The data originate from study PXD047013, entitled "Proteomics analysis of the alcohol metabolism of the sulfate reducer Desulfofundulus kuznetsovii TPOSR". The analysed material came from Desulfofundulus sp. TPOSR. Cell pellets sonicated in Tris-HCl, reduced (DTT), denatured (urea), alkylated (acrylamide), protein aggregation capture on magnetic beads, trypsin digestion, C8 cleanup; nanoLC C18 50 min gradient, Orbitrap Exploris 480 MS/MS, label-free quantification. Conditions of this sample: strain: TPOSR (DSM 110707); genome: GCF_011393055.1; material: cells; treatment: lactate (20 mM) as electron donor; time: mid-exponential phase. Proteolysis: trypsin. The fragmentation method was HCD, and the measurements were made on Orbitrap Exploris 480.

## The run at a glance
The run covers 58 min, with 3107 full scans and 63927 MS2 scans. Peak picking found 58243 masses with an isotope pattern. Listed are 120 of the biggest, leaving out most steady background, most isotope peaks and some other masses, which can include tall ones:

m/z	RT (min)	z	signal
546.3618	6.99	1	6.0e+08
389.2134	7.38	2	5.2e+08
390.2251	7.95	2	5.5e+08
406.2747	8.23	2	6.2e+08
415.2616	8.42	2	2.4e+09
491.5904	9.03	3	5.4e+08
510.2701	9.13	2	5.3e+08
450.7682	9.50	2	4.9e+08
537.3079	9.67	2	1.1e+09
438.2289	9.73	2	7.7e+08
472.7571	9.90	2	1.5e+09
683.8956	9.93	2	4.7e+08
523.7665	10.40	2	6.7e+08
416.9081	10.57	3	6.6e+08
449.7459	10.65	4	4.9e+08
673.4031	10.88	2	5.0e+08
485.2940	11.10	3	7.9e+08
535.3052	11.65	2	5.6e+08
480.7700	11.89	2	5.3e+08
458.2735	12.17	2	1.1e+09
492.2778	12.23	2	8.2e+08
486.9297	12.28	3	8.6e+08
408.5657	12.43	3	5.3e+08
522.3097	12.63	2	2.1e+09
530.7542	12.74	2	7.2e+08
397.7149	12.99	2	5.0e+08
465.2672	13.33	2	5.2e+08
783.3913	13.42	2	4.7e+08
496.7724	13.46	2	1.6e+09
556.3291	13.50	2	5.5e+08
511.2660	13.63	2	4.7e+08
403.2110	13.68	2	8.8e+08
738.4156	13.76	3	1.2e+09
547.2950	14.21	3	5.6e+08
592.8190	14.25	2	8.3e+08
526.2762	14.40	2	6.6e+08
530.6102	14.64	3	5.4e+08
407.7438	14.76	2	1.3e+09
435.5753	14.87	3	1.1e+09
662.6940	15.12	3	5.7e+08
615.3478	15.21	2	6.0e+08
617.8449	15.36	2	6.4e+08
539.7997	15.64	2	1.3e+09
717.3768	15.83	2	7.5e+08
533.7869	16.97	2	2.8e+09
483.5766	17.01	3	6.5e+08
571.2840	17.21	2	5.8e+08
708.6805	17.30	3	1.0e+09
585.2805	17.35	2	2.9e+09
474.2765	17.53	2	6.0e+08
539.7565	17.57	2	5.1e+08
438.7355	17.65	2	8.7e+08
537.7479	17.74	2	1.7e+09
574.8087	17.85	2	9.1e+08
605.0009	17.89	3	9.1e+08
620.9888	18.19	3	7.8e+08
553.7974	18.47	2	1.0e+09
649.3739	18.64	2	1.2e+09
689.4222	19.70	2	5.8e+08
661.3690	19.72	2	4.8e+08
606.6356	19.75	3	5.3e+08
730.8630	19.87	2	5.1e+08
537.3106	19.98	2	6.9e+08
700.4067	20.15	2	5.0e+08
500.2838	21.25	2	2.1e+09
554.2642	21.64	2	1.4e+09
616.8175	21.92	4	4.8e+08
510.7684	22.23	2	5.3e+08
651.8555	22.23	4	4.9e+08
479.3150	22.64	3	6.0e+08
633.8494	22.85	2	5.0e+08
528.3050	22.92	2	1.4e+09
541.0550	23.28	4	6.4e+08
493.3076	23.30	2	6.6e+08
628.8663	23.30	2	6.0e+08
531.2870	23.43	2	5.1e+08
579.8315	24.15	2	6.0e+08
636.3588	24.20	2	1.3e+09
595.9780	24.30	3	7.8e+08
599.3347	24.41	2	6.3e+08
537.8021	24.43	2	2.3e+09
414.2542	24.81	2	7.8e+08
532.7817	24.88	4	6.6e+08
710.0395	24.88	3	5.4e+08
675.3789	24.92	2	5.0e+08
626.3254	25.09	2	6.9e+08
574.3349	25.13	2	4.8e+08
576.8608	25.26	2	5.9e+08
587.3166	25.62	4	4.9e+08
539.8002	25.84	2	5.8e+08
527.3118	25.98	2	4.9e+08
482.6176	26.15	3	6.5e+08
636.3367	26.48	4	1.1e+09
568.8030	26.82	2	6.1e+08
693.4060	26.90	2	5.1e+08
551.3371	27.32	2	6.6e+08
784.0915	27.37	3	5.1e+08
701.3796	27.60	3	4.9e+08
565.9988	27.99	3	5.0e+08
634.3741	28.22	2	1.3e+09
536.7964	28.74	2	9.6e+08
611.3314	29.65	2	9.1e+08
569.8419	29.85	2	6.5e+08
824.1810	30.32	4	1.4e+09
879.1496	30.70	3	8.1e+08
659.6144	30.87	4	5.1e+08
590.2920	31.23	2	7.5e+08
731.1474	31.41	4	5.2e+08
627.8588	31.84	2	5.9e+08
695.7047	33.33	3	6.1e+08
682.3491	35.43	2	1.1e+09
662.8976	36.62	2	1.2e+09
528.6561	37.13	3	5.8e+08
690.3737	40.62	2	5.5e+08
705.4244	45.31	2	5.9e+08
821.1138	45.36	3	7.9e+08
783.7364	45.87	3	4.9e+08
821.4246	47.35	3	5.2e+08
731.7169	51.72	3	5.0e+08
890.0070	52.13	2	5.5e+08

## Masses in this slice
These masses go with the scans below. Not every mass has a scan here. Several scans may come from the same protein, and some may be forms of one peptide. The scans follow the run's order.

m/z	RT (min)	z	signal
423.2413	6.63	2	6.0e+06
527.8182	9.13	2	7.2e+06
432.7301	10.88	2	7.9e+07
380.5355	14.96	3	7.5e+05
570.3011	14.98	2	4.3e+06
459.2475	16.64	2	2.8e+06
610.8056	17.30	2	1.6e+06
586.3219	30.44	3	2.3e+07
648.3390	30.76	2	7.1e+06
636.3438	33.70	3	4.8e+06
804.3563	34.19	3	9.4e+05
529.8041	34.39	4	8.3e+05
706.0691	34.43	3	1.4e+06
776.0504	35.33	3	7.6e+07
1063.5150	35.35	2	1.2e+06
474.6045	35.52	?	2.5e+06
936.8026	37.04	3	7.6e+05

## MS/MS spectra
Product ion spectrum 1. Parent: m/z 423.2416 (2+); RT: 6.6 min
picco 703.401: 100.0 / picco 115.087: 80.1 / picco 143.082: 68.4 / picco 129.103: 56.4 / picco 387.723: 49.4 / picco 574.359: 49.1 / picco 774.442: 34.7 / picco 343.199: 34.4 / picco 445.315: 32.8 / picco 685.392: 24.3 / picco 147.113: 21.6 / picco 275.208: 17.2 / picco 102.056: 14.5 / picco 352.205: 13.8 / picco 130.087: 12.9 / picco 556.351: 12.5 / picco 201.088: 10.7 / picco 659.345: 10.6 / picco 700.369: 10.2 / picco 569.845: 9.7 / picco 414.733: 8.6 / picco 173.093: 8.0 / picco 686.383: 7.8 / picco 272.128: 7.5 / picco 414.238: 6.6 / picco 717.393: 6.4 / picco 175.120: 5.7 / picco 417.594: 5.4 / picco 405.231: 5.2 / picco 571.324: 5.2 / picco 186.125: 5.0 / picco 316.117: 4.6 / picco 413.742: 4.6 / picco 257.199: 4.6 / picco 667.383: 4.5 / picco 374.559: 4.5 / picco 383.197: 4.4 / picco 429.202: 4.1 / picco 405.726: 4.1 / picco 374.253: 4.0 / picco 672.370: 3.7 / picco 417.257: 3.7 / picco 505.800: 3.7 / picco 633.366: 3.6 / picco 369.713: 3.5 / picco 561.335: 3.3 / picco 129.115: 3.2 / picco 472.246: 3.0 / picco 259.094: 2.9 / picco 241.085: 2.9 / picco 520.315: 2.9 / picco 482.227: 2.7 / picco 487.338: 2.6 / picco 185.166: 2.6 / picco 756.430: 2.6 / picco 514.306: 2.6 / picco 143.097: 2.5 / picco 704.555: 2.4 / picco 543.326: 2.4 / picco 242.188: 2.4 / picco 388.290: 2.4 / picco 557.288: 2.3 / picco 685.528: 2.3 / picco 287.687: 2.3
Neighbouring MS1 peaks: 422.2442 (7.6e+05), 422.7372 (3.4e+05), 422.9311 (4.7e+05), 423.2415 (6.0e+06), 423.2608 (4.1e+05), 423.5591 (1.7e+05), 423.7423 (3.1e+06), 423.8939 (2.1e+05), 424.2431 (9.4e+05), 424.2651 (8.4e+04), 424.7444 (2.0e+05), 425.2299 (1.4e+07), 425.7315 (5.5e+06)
First choice: AAEEGLKK
Confidence in the match: very high
Protein: Outer membrane efflux protein (SAMN02745219_02158, A0A1M6HZX0, Desulfofundulus thermosubterraneus)
Assignments: 703.401 = y6, 115.087 = a2, 143.082 = b2, 129.103 = y1-H2O, 387.723 = y7 2+, 574.359 = y5, 774.442 = y7, 343.199 = y6-H2O 2+, 445.315 = y4, 685.392 = y6-H2O, 147.113 = y1, 275.208 = y2, 102.056 = immonium E, 352.205 = y6 2+, 130.087 = y1-NH3, 556.351 = y5-H2O, 201.088 = int. AE, 414.733 = prec-NH3 2+, 173.093 = int. AE-CO, 272.128 = b3, 414.238 = prec-H2O 2+, 316.117 = int. EEG, 257.199 = y2-H2O, 429.202 = int. EEGL, 259.094 = int. EE, 241.085 = int. EE-H2O, 756.430 = y7-H2O, 242.188 = int. LK, 388.290 = y3

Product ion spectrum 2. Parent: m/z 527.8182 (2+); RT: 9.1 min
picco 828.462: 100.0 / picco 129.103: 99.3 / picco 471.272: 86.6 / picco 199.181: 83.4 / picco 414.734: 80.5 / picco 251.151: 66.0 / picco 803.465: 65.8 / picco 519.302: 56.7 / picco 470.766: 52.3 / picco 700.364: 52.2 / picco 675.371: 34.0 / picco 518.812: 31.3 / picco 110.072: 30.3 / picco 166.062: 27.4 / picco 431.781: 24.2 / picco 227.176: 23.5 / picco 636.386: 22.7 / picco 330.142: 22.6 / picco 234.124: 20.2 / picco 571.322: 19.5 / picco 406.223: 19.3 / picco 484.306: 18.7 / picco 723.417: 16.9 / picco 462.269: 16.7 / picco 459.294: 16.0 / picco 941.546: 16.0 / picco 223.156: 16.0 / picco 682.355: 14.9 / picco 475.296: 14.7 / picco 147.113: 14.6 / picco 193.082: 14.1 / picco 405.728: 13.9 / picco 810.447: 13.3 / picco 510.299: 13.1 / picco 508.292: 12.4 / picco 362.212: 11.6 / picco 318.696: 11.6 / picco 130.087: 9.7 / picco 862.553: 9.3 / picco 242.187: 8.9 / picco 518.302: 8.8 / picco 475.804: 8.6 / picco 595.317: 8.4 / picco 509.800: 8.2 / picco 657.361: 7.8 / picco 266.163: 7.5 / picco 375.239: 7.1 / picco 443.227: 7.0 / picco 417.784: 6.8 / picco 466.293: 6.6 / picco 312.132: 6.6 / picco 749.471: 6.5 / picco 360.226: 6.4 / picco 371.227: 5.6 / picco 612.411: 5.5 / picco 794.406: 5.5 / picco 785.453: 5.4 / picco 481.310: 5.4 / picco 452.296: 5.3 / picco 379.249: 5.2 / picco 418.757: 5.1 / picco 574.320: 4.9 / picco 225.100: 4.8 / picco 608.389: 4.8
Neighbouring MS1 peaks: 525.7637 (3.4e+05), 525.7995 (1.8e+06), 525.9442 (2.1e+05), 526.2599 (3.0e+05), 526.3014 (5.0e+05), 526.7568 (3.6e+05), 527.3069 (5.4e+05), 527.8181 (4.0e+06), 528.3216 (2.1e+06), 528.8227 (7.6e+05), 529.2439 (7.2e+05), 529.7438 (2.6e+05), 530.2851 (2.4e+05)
First choice: LLKEKLHSS
Confidence in the match: very high
Protein: Aspartyl/glutamyl-tRNA(Asn/Gln) amidotransferase subunit B (gatB, A0A1M6ITQ7, Desulfofundulus thermosubterraneus)
Assignments: 828.462 = y7, 471.272 = y8 2+, 199.181 = a2, 414.734 = y7 2+, 251.151 = int. LH, 519.302 = prec-NH3 2+, 700.364 = y6, 518.812 = prec-H2O 2+, 110.072 = immonium H, 431.781 = b7 2+, 227.176 = b2, 330.142 = y3, 571.322 = y5, 406.223 = y7-NH3 2+, 462.269 = y8-H2O 2+, 941.546 = y8, 223.156 = int. LH-CO, 682.355 = y6-H2O, 475.296 = b8 2+, 193.082 = y2, 405.728 = y7-H2O 2+, 810.447 = y7-H2O, 508.292 = int. EKLH, 862.553 = b7, 242.187 = int. LK, 443.227 = y4, 312.132 = y3-H2O, 371.227 = int. LKE, 612.411 = b5, 379.249 = int. KLH, 225.100 = int. HS

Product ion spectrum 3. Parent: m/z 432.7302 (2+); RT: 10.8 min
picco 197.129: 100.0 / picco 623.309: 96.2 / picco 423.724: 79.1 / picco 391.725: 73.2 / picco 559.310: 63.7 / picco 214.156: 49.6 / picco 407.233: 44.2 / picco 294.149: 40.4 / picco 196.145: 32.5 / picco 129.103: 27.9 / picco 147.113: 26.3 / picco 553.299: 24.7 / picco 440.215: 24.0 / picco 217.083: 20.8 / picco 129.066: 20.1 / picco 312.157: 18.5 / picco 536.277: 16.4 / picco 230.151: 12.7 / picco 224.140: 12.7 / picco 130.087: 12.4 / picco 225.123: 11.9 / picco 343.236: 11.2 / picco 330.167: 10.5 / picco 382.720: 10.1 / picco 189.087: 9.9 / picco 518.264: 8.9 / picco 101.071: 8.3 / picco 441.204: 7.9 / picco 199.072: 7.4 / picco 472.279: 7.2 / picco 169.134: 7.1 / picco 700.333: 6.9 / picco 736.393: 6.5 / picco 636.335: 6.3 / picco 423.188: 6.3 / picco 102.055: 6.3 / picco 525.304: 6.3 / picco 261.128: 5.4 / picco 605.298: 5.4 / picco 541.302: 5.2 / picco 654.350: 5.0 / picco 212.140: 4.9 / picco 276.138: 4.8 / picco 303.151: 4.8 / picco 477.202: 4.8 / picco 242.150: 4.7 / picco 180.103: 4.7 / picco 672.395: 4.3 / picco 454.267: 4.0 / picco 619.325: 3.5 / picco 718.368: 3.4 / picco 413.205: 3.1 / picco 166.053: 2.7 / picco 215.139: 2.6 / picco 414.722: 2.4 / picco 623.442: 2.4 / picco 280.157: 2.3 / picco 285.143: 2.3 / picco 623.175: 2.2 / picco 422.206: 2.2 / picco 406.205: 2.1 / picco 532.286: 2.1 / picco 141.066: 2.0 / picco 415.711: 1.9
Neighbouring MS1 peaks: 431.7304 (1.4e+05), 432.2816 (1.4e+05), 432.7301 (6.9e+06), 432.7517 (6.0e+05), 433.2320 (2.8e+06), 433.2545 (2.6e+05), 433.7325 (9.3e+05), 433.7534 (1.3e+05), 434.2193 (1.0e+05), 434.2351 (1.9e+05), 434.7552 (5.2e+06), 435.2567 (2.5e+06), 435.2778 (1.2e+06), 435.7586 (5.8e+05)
First choice: QLTDLM(+15.99)K
Confidence in the match: low
Not ruled out: QLTDM(+15.99)LK, very low
Two adjacent residues could be the other way round.
Assignments under the best match: 197.129 = int. LT-H2O, 623.309 = y5, 423.724 = prec-H2O 2+, 559.310 = y5-CH4SO, 214.156 = a2, 407.233 = y3, 294.149 = y2, 129.103 = y1-H2O, 147.113 = y1, 553.299 = b5-H2O, 440.215 = b4-H2O, 217.083 = int. TD, 312.157 = y5 2+, 230.151 = y2-CH4SO, 224.140 = b2-H2O, 130.087 = y1-NH3, 225.123 = b2-NH3, 343.236 = y3-CH4SO, 330.167 = int. LTD, 189.087 = int. TD-CO, 101.071 = a1, 199.072 = int. TD-H2O, 700.333 = b6-H2O, 736.393 = y6, 261.128 = int. LM(+15.99), 605.298 = y5-H2O, 654.350 = b6-CH4SO, 276.138 = y2-H2O, 303.151 = y5-H2O 2+, 477.202 = int. TDLM(+15.99), 242.150 = b2, 672.395 = y6-CH4SO, 215.139 = int. LT, 280.157 = y5-CH4SO 2+

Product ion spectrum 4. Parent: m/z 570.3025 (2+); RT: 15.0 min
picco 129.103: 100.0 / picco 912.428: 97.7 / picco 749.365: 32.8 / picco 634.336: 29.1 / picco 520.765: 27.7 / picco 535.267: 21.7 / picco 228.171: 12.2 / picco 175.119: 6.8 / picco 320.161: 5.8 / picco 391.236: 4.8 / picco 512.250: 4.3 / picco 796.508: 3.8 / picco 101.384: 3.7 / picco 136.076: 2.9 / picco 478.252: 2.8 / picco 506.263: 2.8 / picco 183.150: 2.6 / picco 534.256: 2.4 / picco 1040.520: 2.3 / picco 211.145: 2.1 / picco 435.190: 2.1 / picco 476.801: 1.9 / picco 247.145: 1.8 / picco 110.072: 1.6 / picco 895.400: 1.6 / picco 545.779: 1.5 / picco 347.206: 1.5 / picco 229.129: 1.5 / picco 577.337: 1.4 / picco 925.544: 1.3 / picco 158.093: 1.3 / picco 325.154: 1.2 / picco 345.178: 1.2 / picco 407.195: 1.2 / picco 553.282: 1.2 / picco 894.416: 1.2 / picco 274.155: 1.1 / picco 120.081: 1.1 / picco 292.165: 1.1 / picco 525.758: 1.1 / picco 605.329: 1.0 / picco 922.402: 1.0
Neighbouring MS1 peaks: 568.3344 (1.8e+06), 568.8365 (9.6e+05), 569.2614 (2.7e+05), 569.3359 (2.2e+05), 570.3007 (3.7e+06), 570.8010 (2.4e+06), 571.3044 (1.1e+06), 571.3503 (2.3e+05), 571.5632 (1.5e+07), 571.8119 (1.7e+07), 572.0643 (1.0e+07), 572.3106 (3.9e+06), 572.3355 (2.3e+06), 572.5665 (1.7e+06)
First choice: VKYDVGMATR
Confidence in the match: very high
Protein: Outer membrane efflux protein (SAMN02745219_02158, A0A1M6HZX0, Desulfofundulus thermosubterraneus)
Assignments: 912.428 = y8, 749.365 = y7, 634.336 = y6, 520.765 = y9 2+, 535.267 = y5, 228.171 = b2, 175.119 = y1, 391.236 = b3, 512.250 = y9-NH3 2+, 136.076 = immonium Y, 506.263 = b4, 1040.520 = y9, 211.145 = b2-NH3, 435.190 = int. YDVG, 895.400 = y8-NH3, 347.206 = y3, 577.337 = a5, 158.093 = y1-NH3, 407.195 = int. KYD, 894.416 = y8-H2O, 292.165 = int. KY, 605.329 = b5

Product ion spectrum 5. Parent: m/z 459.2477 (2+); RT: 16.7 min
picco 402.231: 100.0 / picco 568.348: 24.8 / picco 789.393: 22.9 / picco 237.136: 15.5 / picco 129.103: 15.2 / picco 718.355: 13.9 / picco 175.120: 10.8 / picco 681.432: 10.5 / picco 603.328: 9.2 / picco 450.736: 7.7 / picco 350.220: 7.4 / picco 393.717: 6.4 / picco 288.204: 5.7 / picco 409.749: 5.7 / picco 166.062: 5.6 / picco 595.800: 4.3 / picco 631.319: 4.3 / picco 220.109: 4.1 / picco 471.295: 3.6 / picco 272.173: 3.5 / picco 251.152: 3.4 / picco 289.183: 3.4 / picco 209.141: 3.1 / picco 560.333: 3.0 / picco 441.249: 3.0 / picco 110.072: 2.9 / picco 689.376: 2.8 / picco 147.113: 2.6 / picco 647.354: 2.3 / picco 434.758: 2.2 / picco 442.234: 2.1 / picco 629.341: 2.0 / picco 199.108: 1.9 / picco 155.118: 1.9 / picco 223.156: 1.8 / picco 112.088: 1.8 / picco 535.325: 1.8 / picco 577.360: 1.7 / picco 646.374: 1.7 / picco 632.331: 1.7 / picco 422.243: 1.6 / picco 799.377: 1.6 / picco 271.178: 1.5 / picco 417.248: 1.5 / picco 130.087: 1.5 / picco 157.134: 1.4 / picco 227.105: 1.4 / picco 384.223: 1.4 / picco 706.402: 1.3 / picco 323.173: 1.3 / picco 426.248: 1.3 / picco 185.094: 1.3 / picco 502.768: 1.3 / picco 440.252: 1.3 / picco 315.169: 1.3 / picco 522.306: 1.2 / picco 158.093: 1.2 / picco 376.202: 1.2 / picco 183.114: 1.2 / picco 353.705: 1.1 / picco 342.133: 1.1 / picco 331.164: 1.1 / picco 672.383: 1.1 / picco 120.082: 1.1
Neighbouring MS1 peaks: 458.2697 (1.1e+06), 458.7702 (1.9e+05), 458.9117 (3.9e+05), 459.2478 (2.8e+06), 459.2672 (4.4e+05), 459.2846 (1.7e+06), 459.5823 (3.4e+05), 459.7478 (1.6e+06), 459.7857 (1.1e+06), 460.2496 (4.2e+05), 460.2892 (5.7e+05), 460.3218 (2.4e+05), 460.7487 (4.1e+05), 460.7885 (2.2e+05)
First choice: KADWELR
Confidence in the match: very high
Protein: Outer membrane efflux protein (SAMN02745219_02158, A0A1M6HZX0, Desulfofundulus thermosubterraneus)
Assignments: 789.393 = y6, 718.355 = y5, 175.120 = y1, 603.328 = y4, 450.736 = prec-NH3 2+, 288.204 = y2, 112.088 = immonium R-NH3, 271.178 = y2-NH3, 417.248 = y3, 315.169 = b3, 158.093 = y1-NH3, 183.114 = b2-NH3

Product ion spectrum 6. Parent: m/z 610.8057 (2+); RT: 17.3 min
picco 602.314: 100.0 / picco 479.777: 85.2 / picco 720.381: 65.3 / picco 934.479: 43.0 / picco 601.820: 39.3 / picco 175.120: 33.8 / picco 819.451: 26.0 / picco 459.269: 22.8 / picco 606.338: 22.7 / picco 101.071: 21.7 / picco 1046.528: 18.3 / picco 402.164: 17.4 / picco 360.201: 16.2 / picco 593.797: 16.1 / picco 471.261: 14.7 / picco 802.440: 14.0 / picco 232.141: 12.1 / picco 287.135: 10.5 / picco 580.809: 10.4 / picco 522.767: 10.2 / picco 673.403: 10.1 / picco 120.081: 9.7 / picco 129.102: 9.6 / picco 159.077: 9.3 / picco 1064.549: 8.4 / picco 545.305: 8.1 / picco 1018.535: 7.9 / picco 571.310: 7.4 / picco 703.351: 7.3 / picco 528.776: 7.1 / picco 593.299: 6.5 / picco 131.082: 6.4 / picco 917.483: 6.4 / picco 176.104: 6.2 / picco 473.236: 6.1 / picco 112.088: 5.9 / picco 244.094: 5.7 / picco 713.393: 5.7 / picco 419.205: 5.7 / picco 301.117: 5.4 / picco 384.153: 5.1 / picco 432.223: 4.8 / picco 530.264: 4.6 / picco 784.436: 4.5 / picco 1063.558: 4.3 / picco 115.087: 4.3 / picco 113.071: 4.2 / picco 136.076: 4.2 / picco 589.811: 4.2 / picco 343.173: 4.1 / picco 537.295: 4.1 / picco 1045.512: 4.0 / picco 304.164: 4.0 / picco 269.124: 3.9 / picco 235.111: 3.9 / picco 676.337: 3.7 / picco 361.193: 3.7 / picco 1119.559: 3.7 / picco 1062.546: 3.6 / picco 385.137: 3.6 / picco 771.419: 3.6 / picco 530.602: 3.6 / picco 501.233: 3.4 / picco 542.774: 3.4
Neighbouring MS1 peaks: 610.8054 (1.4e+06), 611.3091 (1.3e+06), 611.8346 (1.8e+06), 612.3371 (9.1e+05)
First choice: not identified

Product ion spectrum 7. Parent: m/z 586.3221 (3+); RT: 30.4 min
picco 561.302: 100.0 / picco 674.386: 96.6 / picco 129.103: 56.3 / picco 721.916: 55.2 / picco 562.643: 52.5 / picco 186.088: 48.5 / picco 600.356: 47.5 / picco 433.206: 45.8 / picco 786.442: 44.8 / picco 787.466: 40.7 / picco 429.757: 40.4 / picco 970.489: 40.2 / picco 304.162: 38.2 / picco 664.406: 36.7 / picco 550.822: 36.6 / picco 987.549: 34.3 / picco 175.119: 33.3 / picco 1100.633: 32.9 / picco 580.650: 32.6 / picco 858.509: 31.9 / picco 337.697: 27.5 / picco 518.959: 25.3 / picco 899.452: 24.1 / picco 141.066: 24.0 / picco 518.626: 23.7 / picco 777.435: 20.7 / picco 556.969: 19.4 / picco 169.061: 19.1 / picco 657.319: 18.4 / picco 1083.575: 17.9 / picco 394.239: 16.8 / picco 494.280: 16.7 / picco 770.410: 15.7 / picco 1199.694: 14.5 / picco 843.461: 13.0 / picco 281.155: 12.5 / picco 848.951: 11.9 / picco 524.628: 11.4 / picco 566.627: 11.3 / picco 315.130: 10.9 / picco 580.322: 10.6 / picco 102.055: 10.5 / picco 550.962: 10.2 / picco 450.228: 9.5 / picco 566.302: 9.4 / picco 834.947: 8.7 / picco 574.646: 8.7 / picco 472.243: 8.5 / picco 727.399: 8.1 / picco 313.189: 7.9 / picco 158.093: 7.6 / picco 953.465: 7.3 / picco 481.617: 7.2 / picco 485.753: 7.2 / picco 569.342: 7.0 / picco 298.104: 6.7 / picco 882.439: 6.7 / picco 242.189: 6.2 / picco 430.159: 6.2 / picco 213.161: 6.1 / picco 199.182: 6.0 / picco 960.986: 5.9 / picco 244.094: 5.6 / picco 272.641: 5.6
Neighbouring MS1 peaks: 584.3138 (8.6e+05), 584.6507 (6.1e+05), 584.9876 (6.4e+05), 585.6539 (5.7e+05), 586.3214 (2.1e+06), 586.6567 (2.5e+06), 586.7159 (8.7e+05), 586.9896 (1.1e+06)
First choice: ANEDKVLEALLKEER
Confidence in the match: very high
Protein: Acetyl-coenzyme A synthetase (acsA, A0A1M6ANU2, Desulfofundulus thermosubterraneus)
Assignments: 561.302 = y4, 674.386 = y5, 721.916 = y12 2+, 562.643 = y14 3+, 186.088 = b2, 600.356 = y10 2+, 433.206 = y3, 786.442 = y13 2+, 787.466 = y6, 429.757 = y7 2+, 970.489 = b9, 304.162 = y2, 664.406 = y11 2+, 550.822 = y9 2+, 987.549 = y8, 175.119 = y1, 1100.633 = y9, 580.650 = prec-NH3 3+, 858.509 = y7, 337.697 = y5 2+, 899.452 = b8, 777.435 = y13-H2O 2+, 169.061 = b2-NH3, 657.319 = b6, 1083.575 = b10, 394.239 = y6 2+, 494.280 = y8 2+, 770.410 = b7, 1199.694 = y10, 843.461 = y14 2+, 281.155 = y4 2+, 524.628 = y13 3+, 315.130 = b3, 580.322 = prec-H2O 3+, 102.055 = immonium E, 450.228 = b8 2+, 834.947 = y14-NH3 2+, 472.243 = int. EDKV, 727.399 = b13 2+, 158.093 = a2, 953.465 = b9-NH3, 481.617 = y12 3+, 485.753 = b9 2+, 298.104 = b3-NH3, 242.189 = int. LK, 430.159 = b4, 213.161 = int. VL, 244.094 = int. NE, 272.641 = y4-NH3 2+

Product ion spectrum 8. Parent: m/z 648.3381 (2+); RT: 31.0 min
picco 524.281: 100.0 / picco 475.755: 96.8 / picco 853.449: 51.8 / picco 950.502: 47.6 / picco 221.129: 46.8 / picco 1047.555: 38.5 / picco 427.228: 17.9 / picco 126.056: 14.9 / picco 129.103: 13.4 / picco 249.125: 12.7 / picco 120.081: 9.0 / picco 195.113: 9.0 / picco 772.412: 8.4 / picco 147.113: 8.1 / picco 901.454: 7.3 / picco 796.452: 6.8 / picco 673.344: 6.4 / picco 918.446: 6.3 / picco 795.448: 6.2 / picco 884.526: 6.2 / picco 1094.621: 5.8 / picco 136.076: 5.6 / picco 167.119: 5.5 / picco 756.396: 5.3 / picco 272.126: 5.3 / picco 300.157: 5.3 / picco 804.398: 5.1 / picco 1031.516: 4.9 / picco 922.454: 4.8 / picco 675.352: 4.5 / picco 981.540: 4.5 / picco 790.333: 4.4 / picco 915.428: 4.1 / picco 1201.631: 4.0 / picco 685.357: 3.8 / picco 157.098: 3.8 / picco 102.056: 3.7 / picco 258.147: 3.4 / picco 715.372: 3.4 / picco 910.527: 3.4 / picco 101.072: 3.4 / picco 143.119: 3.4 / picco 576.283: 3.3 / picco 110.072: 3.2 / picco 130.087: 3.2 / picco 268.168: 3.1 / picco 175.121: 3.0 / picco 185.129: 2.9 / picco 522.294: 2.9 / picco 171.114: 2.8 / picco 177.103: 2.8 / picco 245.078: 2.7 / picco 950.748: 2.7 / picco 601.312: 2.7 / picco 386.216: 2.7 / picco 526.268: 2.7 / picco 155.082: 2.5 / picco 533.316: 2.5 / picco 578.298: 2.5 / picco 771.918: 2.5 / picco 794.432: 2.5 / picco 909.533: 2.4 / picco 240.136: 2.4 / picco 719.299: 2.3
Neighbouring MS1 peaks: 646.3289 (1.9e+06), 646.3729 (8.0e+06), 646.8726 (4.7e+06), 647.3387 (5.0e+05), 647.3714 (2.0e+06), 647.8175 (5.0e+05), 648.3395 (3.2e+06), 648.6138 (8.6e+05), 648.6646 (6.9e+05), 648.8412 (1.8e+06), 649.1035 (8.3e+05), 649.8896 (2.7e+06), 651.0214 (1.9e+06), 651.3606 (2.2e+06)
First choice: TFPPPAYFVEK
Confidence in the match: very high
Protein: Acetyl-coenzyme A synthetase (acsA, A0A1M6ANU2, Desulfofundulus thermosubterraneus)
Assignments: 524.281 = y9 2+, 475.755 = y8 2+, 853.449 = y7, 950.502 = y8, 221.129 = a2, 1047.555 = y9, 427.228 = y7 2+, 129.103 = y1-H2O, 249.125 = b2, 120.081 = immonium F, 195.113 = int. PP, 147.113 = y1, 136.076 = immonium Y, 167.119 = int. PP-CO, 756.396 = y6, 675.352 = int. PPAYFV, 685.357 = y5, 102.056 = immonium E, 258.147 = y2-H2O, 576.283 = int. PPAYF, 130.087 = y1-NH3, 522.294 = y4, 526.268 = int. PPPAY, 578.298 = int. PAYFV

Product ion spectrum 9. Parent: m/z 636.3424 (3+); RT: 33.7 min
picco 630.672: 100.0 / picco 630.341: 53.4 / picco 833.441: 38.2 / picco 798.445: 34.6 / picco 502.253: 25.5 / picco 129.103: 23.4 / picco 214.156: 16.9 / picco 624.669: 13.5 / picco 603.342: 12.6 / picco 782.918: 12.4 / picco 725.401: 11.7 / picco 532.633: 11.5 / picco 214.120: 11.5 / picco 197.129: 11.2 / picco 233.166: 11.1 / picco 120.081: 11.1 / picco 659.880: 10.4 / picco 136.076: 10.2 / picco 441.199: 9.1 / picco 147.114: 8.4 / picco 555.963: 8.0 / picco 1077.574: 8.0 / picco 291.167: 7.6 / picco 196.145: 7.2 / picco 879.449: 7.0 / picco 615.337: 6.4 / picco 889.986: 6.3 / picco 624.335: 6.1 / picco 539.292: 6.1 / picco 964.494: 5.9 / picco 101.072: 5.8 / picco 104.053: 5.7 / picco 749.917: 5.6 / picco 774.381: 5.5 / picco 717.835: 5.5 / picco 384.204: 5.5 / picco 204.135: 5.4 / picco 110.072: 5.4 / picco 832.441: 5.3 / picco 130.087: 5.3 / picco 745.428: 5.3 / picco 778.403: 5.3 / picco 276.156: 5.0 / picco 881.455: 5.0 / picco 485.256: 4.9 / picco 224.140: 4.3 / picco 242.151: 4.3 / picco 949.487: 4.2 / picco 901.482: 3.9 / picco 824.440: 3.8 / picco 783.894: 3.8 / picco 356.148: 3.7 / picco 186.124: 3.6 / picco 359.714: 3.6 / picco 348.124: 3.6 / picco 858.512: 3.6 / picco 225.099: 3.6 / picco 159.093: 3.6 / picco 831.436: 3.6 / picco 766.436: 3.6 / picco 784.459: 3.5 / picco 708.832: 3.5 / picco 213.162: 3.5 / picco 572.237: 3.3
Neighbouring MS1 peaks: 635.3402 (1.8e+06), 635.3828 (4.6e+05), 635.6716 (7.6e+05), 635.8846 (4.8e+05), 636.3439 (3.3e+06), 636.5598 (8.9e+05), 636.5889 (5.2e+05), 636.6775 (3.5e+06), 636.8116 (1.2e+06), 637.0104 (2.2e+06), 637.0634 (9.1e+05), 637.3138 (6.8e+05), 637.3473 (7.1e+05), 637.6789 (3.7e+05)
First choice: QLTDMLKLMDKGT(+27.99)ISGK
Confidence in the match: low
Not ruled out: QLTDMLKLMDK(+27.99)GTISGK, very low
Localization is not certain.
Protein: Aspartyl/glutamyl-tRNA(Asn/Gln) amidotransferase subunit B (gatB, A0A1M6ITQ7, Desulfofundulus thermosubterraneus), if the peptide is right
Assignments under the best match: 630.672 = prec-NH3 3+, 630.341 = prec-H2O 3+, 833.441 = y8, 129.103 = y1-H2O, 214.156 = a2, 603.342 = y11 2+, 782.918 = y14 2+, 725.401 = y13 2+, 659.880 = y12 2+, 441.199 = b4-NH3, 147.114 = y1, 555.963 = y15 3+, 1077.574 = y10, 291.167 = y3, 889.986 = y16 2+, 539.292 = y10 2+, 964.494 = y9, 101.072 = a1, 104.053 = immonium M, 774.381 = y14-NH3 2+, 204.135 = y2, 130.087 = y1-NH3, 881.455 = y16-NH3 2+, 224.140 = b2-H2O, 242.151 = b2, 824.440 = y15-H2O 2+, 186.124 = y2-H2O, 359.714 = y7 2+, 348.124 = int. TDM, 572.237 = b5-NH3

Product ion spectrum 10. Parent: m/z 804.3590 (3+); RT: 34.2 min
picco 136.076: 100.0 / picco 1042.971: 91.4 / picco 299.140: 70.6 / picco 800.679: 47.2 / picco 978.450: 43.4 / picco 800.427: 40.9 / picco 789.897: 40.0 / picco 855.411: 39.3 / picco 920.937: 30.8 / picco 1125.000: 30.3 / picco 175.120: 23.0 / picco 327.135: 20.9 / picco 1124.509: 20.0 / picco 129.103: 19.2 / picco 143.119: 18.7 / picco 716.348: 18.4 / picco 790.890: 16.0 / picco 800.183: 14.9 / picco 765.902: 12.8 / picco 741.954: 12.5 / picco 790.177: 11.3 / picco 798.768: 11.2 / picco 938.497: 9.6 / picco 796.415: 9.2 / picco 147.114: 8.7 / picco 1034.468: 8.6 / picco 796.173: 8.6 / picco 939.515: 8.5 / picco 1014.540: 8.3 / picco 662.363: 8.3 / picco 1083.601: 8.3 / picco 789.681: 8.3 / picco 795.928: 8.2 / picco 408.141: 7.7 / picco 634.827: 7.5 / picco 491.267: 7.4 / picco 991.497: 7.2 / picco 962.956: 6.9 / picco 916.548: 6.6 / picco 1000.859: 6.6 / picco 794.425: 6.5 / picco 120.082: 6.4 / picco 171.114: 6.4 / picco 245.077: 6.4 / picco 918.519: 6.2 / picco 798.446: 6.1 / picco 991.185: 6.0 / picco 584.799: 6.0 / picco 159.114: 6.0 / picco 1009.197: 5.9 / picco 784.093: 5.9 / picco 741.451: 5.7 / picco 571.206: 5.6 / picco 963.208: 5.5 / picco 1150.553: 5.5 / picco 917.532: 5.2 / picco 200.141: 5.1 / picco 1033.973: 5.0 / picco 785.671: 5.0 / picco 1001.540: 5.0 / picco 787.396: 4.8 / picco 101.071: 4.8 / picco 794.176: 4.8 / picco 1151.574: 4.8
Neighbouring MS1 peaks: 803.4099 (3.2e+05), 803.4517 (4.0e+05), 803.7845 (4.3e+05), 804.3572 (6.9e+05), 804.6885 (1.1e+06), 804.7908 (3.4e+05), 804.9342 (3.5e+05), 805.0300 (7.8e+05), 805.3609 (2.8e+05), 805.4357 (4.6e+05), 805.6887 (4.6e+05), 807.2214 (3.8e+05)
First choice: YYEDMMFYTGEYRPYQVR
Confidence in the match: very high
Protein: Outer membrane efflux protein (SAMN02745219_02158, A0A1M6HZX0, Desulfofundulus thermosubterraneus)
Assignments: 136.076 = immonium Y, 1042.971 = y16 2+, 299.140 = a2, 978.450 = y15 2+, 789.897 = y12 2+, 855.411 = y13 2+, 920.937 = y14 2+, 175.120 = y1, 327.135 = b2, 1124.509 = y17 2+, 716.348 = y11 2+, 1034.468 = y16-NH3 2+, 662.363 = y5, 408.141 = int. YED, 634.827 = y10 2+, 491.267 = y7 2+, 120.082 = immonium F, 245.077 = int. ED, 571.206 = b4, 1150.553 = y9-NH3, 1033.973 = y16-H2O 2+, 101.071 = immonium Q

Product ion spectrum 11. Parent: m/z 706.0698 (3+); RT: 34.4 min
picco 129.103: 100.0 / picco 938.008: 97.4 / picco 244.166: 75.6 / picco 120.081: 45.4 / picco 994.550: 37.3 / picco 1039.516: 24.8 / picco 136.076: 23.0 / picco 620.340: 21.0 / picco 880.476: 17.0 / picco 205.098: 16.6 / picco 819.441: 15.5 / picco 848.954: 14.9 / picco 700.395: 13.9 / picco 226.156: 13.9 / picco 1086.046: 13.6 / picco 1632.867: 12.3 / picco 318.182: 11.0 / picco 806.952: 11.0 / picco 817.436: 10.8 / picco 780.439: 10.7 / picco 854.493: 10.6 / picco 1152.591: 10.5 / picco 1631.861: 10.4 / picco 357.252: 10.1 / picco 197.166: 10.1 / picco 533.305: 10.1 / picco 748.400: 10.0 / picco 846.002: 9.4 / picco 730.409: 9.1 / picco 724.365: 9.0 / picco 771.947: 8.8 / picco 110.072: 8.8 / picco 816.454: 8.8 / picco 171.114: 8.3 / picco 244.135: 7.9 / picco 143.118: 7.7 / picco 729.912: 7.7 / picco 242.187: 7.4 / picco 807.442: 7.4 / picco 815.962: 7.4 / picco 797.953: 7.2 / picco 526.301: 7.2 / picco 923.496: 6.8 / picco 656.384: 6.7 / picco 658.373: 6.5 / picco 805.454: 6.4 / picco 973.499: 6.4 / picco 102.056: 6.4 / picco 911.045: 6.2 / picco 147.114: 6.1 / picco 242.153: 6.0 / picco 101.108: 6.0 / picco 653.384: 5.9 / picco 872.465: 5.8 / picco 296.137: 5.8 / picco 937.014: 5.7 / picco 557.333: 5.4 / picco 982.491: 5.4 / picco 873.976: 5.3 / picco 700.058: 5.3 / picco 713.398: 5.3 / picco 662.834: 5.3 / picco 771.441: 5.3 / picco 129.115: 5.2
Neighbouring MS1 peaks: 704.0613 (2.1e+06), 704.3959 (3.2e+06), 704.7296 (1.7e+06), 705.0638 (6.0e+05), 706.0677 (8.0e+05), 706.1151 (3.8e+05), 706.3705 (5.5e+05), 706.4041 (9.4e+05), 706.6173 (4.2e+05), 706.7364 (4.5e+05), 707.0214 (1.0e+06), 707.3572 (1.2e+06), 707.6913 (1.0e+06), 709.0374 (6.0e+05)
First choice: KIGALARPEDIFFTAELPK
Confidence in the match: very high
Protein: Acetyl-coenzyme A synthetase (acsA, A0A1M6ANU2, Desulfofundulus thermosubterraneus)
Assignments: 129.103 = y1-H2O, 938.008 = y17 2+, 244.166 = y2, 120.081 = immonium F, 994.550 = y18 2+, 880.476 = b16 2+, 700.395 = prec-NH3 3+, 226.156 = y2-H2O, 806.952 = b15-H2O 2+, 817.436 = y14 2+, 780.439 = b14 2+, 357.252 = y3, 533.305 = y9 2+, 730.409 = b13 2+ M+1, 771.947 = b14-H2O 2+ M+1, 171.114 = int. IG, 143.118 = int. IG-CO, 729.912 = b13 2+, 242.187 = b2, 807.442 = b15-NH3 2+, 815.962 = b15 2+, 526.301 = b10 2+, 656.384 = b12 2+, 658.373 = y6, 805.454 = y7, 102.056 = immonium E, 147.114 = y1, 242.153 = int. IGA, 101.108 = a1, 937.014 = b17 2+, 557.333 = y5, 873.976 = y15 2+, 700.058 = prec-H2O 3+, 771.441 = b14-H2O 2+, 129.115 = immonium R

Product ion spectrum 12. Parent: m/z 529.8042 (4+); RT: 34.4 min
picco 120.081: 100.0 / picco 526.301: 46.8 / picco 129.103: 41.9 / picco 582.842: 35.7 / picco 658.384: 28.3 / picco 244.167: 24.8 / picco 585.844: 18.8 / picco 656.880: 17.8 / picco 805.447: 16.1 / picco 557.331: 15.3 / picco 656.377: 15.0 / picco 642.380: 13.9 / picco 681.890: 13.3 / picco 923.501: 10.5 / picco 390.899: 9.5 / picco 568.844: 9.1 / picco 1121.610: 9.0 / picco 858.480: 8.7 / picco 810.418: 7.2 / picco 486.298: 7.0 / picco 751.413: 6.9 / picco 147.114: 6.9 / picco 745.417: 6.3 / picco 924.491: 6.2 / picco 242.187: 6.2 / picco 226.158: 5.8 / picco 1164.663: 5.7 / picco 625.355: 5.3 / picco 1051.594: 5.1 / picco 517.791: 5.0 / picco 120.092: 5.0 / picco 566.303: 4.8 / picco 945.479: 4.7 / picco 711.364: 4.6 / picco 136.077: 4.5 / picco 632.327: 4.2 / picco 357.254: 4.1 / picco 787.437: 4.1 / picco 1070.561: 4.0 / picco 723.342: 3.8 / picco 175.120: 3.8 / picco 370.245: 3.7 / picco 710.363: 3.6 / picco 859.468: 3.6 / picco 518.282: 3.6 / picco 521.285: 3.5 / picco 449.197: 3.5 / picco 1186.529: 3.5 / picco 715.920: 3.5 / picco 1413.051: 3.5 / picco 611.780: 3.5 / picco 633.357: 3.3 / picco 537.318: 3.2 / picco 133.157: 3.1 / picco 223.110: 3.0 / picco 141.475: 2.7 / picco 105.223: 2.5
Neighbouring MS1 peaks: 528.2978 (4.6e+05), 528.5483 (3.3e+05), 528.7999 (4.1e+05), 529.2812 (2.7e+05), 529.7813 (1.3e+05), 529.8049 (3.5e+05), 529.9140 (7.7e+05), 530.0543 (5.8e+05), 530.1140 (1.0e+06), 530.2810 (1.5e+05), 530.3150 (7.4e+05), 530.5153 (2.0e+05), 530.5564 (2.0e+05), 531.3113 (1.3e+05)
Same neutral mass as scan 11, in a different charge state and at about the same time. The peaks in common include that scan's b10 2+, b12 2+, y1, y2, y3, y5, y6 and y7.
First choice: KIGALARPEDIFFTAELPK
Confidence in the match: very high
Protein: Acetyl-coenzyme A synthetase (acsA, A0A1M6ANU2, Desulfofundulus thermosubterraneus)
Assignments: 120.081 = immonium F, 526.301 = b10 2+, 129.103 = y1-H2O, 582.842 = b11 2+, 658.384 = y6, 244.167 = y2, 656.880 = b12 2+ M+1, 805.447 = y7, 557.331 = y5, 656.377 = b12 2+, 486.298 = y4, 147.114 = y1, 242.187 = b2, 226.158 = y2-H2O, 1051.594 = b10, 517.791 = b10-NH3 2+, 357.254 = y3, 787.437 = y7-H2O, 370.245 = b4

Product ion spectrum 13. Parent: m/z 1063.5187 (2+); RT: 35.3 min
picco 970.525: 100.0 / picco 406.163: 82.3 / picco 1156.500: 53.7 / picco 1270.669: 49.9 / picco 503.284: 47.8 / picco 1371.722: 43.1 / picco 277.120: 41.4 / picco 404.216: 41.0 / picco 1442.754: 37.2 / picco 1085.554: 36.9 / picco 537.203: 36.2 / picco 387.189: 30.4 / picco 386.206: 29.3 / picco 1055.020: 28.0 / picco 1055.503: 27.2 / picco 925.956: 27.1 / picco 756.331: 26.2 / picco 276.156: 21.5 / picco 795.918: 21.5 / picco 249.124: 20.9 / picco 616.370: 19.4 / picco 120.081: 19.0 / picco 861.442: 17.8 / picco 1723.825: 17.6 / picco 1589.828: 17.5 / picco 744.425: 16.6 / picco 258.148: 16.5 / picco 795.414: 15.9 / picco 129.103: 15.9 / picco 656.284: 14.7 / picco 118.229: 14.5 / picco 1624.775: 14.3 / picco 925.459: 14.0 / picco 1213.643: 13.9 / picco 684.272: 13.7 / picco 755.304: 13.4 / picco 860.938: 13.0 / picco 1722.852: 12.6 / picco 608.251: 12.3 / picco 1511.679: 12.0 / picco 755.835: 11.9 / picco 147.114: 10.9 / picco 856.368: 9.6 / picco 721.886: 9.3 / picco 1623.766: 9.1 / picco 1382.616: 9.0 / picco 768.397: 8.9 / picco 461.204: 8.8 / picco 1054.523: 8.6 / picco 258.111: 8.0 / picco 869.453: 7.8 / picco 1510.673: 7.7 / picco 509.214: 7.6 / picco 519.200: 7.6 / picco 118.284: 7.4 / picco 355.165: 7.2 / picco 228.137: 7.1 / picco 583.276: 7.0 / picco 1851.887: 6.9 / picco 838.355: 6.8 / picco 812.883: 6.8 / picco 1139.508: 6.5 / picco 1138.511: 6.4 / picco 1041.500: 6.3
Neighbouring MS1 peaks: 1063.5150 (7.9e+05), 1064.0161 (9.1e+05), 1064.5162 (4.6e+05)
First choice: FEEMFATGKDPEQIVQEK
Confidence in the match: very high
Protein: Aspartyl/glutamyl-tRNA(Asn/Gln) amidotransferase subunit B (gatB, A0A1M6ITQ7, Desulfofundulus thermosubterraneus)
Assignments: 970.525 = y8, 406.163 = b3, 1156.500 = b10, 1270.669 = y11, 503.284 = y4, 1371.722 = y12, 277.120 = b2, 404.216 = y3, 1442.754 = y13, 1085.554 = y9, 537.203 = b4, 387.189 = y3-NH3, 386.206 = y3-H2O, 925.956 = y16 2+ M+1, 276.156 = y2, 795.918 = y14 2+ M+1, 249.124 = a2, 616.370 = y5, 120.081 = immonium F, 861.442 = y15 2+ M+1, 1589.828 = y14, 744.425 = y6, 258.148 = y2-H2O, 795.414 = y14 2+, 129.103 = y1-H2O, 925.459 = y16 2+, 1213.643 = y10, 684.272 = b5, 755.304 = b6, 860.938 = y15 2+, 1511.679 = b13 M+1, 755.835 = b13 2+, 147.114 = y1, 856.368 = b7, 721.886 = y13 2+, 1382.616 = b12, 258.111 = int. EQ, 1510.673 = b13, 519.200 = b4-H2O, 355.165 = int. PEQ, 228.137 = int. VQ, 838.355 = b7-H2O

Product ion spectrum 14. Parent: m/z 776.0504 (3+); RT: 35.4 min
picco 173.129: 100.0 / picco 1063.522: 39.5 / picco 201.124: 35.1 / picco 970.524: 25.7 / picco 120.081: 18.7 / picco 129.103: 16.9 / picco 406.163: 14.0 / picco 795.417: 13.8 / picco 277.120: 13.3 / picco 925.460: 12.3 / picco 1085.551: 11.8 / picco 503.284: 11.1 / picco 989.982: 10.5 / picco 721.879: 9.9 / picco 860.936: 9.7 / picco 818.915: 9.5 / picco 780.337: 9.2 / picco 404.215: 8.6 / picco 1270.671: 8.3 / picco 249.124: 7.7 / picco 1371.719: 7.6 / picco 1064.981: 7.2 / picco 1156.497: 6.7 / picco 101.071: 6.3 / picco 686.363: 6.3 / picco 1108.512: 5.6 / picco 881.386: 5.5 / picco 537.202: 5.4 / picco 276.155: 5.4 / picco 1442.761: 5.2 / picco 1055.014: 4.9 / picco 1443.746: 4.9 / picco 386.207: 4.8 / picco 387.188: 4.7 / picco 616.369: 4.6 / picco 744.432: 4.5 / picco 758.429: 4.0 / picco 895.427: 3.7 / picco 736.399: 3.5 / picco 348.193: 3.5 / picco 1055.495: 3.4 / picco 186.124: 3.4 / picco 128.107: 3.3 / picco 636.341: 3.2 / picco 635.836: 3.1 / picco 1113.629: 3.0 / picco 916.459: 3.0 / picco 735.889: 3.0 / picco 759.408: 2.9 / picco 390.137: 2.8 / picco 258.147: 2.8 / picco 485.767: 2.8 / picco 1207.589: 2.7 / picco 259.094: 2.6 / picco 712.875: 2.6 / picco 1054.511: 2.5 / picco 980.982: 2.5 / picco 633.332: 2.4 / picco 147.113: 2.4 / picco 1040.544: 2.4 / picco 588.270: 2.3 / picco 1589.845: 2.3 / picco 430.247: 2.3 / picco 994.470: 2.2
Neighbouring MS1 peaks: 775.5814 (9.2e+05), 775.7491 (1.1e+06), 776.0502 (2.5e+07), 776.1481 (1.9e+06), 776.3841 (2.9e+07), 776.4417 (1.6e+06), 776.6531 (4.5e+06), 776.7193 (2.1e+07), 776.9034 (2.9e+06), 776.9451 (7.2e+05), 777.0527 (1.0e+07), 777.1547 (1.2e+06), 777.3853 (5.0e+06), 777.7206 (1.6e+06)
Against scan 13, the neutral mass is about 200.11 Da heavier. The two peak together, so the shorter may have broken off the longer in the ion source. Recurring here: scan 13's y9, y11, y12, y13, y13 2+, y14 2+, y15 2+ and y16 2+.
First choice: TVFEEMFATGKDPEQIVQEK
Confidence in the match: very high
Protein: Aspartyl/glutamyl-tRNA(Asn/Gln) amidotransferase subunit B (gatB, A0A1M6ITQ7, Desulfofundulus thermosubterraneus)
Assignments: 173.129 = a2, 1063.522 = y18 2+, 201.124 = b2, 970.524 = y8, 120.081 = immonium F, 129.103 = y1-H2O, 406.163 = int. FEE, 795.417 = y14 2+, 277.120 = int. FE, 925.460 = y16 2+, 1085.551 = y9, 503.284 = y4, 989.982 = y17 2+, 721.879 = y13 2+, 860.936 = y15 2+, 404.215 = y3, 1270.671 = y11, 249.124 = int. FE-CO, 1371.719 = y12, 101.071 = immonium Q, 686.363 = y12 2+, 537.202 = int. FEEM, 276.155 = y2, 1442.761 = y13, 1055.014 = y18-NH3 2+, 386.207 = y3-H2O, 387.188 = y3-NH3, 616.369 = y5, 744.432 = y6, 348.193 = b3, 186.124 = int. GK, 636.341 = y11 2+ M+1, 635.836 = y11 2+, 916.459 = y16-H2O 2+, 390.137 = int. EEM, 258.147 = y2-H2O, 485.767 = y8 2+, 259.094 = int. EE, 712.875 = y13-H2O 2+, 1054.511 = y18-H2O 2+, 980.982 = y17-H2O 2+, 147.113 = y1, 588.270 = b5-H2O

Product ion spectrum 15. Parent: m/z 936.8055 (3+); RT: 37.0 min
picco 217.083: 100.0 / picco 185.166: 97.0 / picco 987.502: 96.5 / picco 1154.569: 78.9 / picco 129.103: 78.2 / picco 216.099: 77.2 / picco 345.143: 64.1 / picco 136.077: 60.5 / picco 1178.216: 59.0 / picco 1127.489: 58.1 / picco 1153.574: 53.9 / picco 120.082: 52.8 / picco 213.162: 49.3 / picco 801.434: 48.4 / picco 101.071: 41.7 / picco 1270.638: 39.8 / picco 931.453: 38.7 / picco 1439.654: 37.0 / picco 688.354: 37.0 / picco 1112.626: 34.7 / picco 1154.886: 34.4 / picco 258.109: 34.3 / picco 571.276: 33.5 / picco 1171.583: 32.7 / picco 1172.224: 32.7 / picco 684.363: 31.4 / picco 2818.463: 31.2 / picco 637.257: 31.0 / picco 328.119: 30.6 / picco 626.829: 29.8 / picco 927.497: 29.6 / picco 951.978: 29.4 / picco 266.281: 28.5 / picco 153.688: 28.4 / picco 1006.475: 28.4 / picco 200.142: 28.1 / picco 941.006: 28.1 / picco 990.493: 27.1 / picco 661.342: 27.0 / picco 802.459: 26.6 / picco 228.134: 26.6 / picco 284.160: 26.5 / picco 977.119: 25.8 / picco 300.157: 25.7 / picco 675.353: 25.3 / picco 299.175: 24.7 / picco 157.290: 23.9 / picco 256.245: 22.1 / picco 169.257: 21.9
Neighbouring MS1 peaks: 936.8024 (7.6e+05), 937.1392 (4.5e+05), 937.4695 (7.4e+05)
First choice: VLGDTTTLADPSVVAQIKEQYESQES
Confidence in the match: high
Protein: Acetyl-coenzyme A synthetase (acsA, A0A1M6ANU2, Desulfofundulus thermosubterraneus)
Assignments: 217.083 = y2-H2O, 185.166 = a2, 987.502 = b10, 345.143 = y3-H2O, 136.077 = immonium Y, 1127.489 = y9, 1153.574 = b12-H2O, 213.162 = b2, 801.434 = b8, 101.071 = immonium Q, 1270.638 = b13, 1439.654 = y12, 688.354 = b7, 1171.583 = b12, 284.160 = int. PSV, 300.157 = int. LAD

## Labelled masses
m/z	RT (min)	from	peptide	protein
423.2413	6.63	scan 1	AAEEGLKK	Outer membrane efflux protein (A0A1M6HZX0)
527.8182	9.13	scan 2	LLKEKLHSS	gatB
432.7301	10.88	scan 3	QLTDLM(+15.99)K (only a guess)	-
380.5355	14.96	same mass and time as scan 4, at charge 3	VKYDVGMATR	Outer membrane efflux protein (A0A1M6HZX0)
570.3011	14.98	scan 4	VKYDVGMATR	Outer membrane efflux protein (A0A1M6HZX0)
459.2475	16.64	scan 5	KADWELR	Outer membrane efflux protein (A0A1M6HZX0)
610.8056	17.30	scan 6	not assigned	-
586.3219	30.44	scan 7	ANEDKVLEALLKEER	acsA
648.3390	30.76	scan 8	TFPPPAYFVEK	acsA
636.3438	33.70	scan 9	QLTDMLKLMDKGT(+27.99)ISGK (only a guess)	gatB, if the peptide is right
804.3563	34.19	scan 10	YYEDMMFYTGEYRPYQVR	Outer membrane efflux protein (A0A1M6HZX0)
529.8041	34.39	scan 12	KIGALARPEDIFFTAELPK	acsA
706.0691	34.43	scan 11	KIGALARPEDIFFTAELPK	acsA
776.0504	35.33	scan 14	TVFEEMFATGKDPEQIVQEK	gatB
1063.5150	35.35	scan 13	FEEMFATGKDPEQIVQEK	gatB
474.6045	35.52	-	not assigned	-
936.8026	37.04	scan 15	VLGDTTTLADPSVVAQIKEQYESQES	acsA

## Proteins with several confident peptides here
- Scans 1, 4, 5 and 10: 4 peptides of Outer membrane efflux protein (SAMN02745219_02158, A0A1M6HZX0, Desulfofundulus thermosubterraneus). These scans cover residues 128-141, 239-256 and 311-320 of its 378 residues.
- Scans 2, 13 and 14: 3 peptides of Aspartyl/glutamyl-tRNA(Asn/Gln) amidotransferase subunit B (gatB, A0A1M6ITQ7, Desulfofundulus thermosubterraneus). These scans cover residues 394-413 and 473-481 of its 481 residues. Scan 9 may belong here too.
- Scans 7, 8, 11, 12 and 15: 4 peptides of Acetyl-coenzyme A synthetase (acsA, A0A1M6ANU2, Desulfofundulus thermosubterraneus). These scans cover residues 2-27, 589-607 and 626-651 of its 651 residues.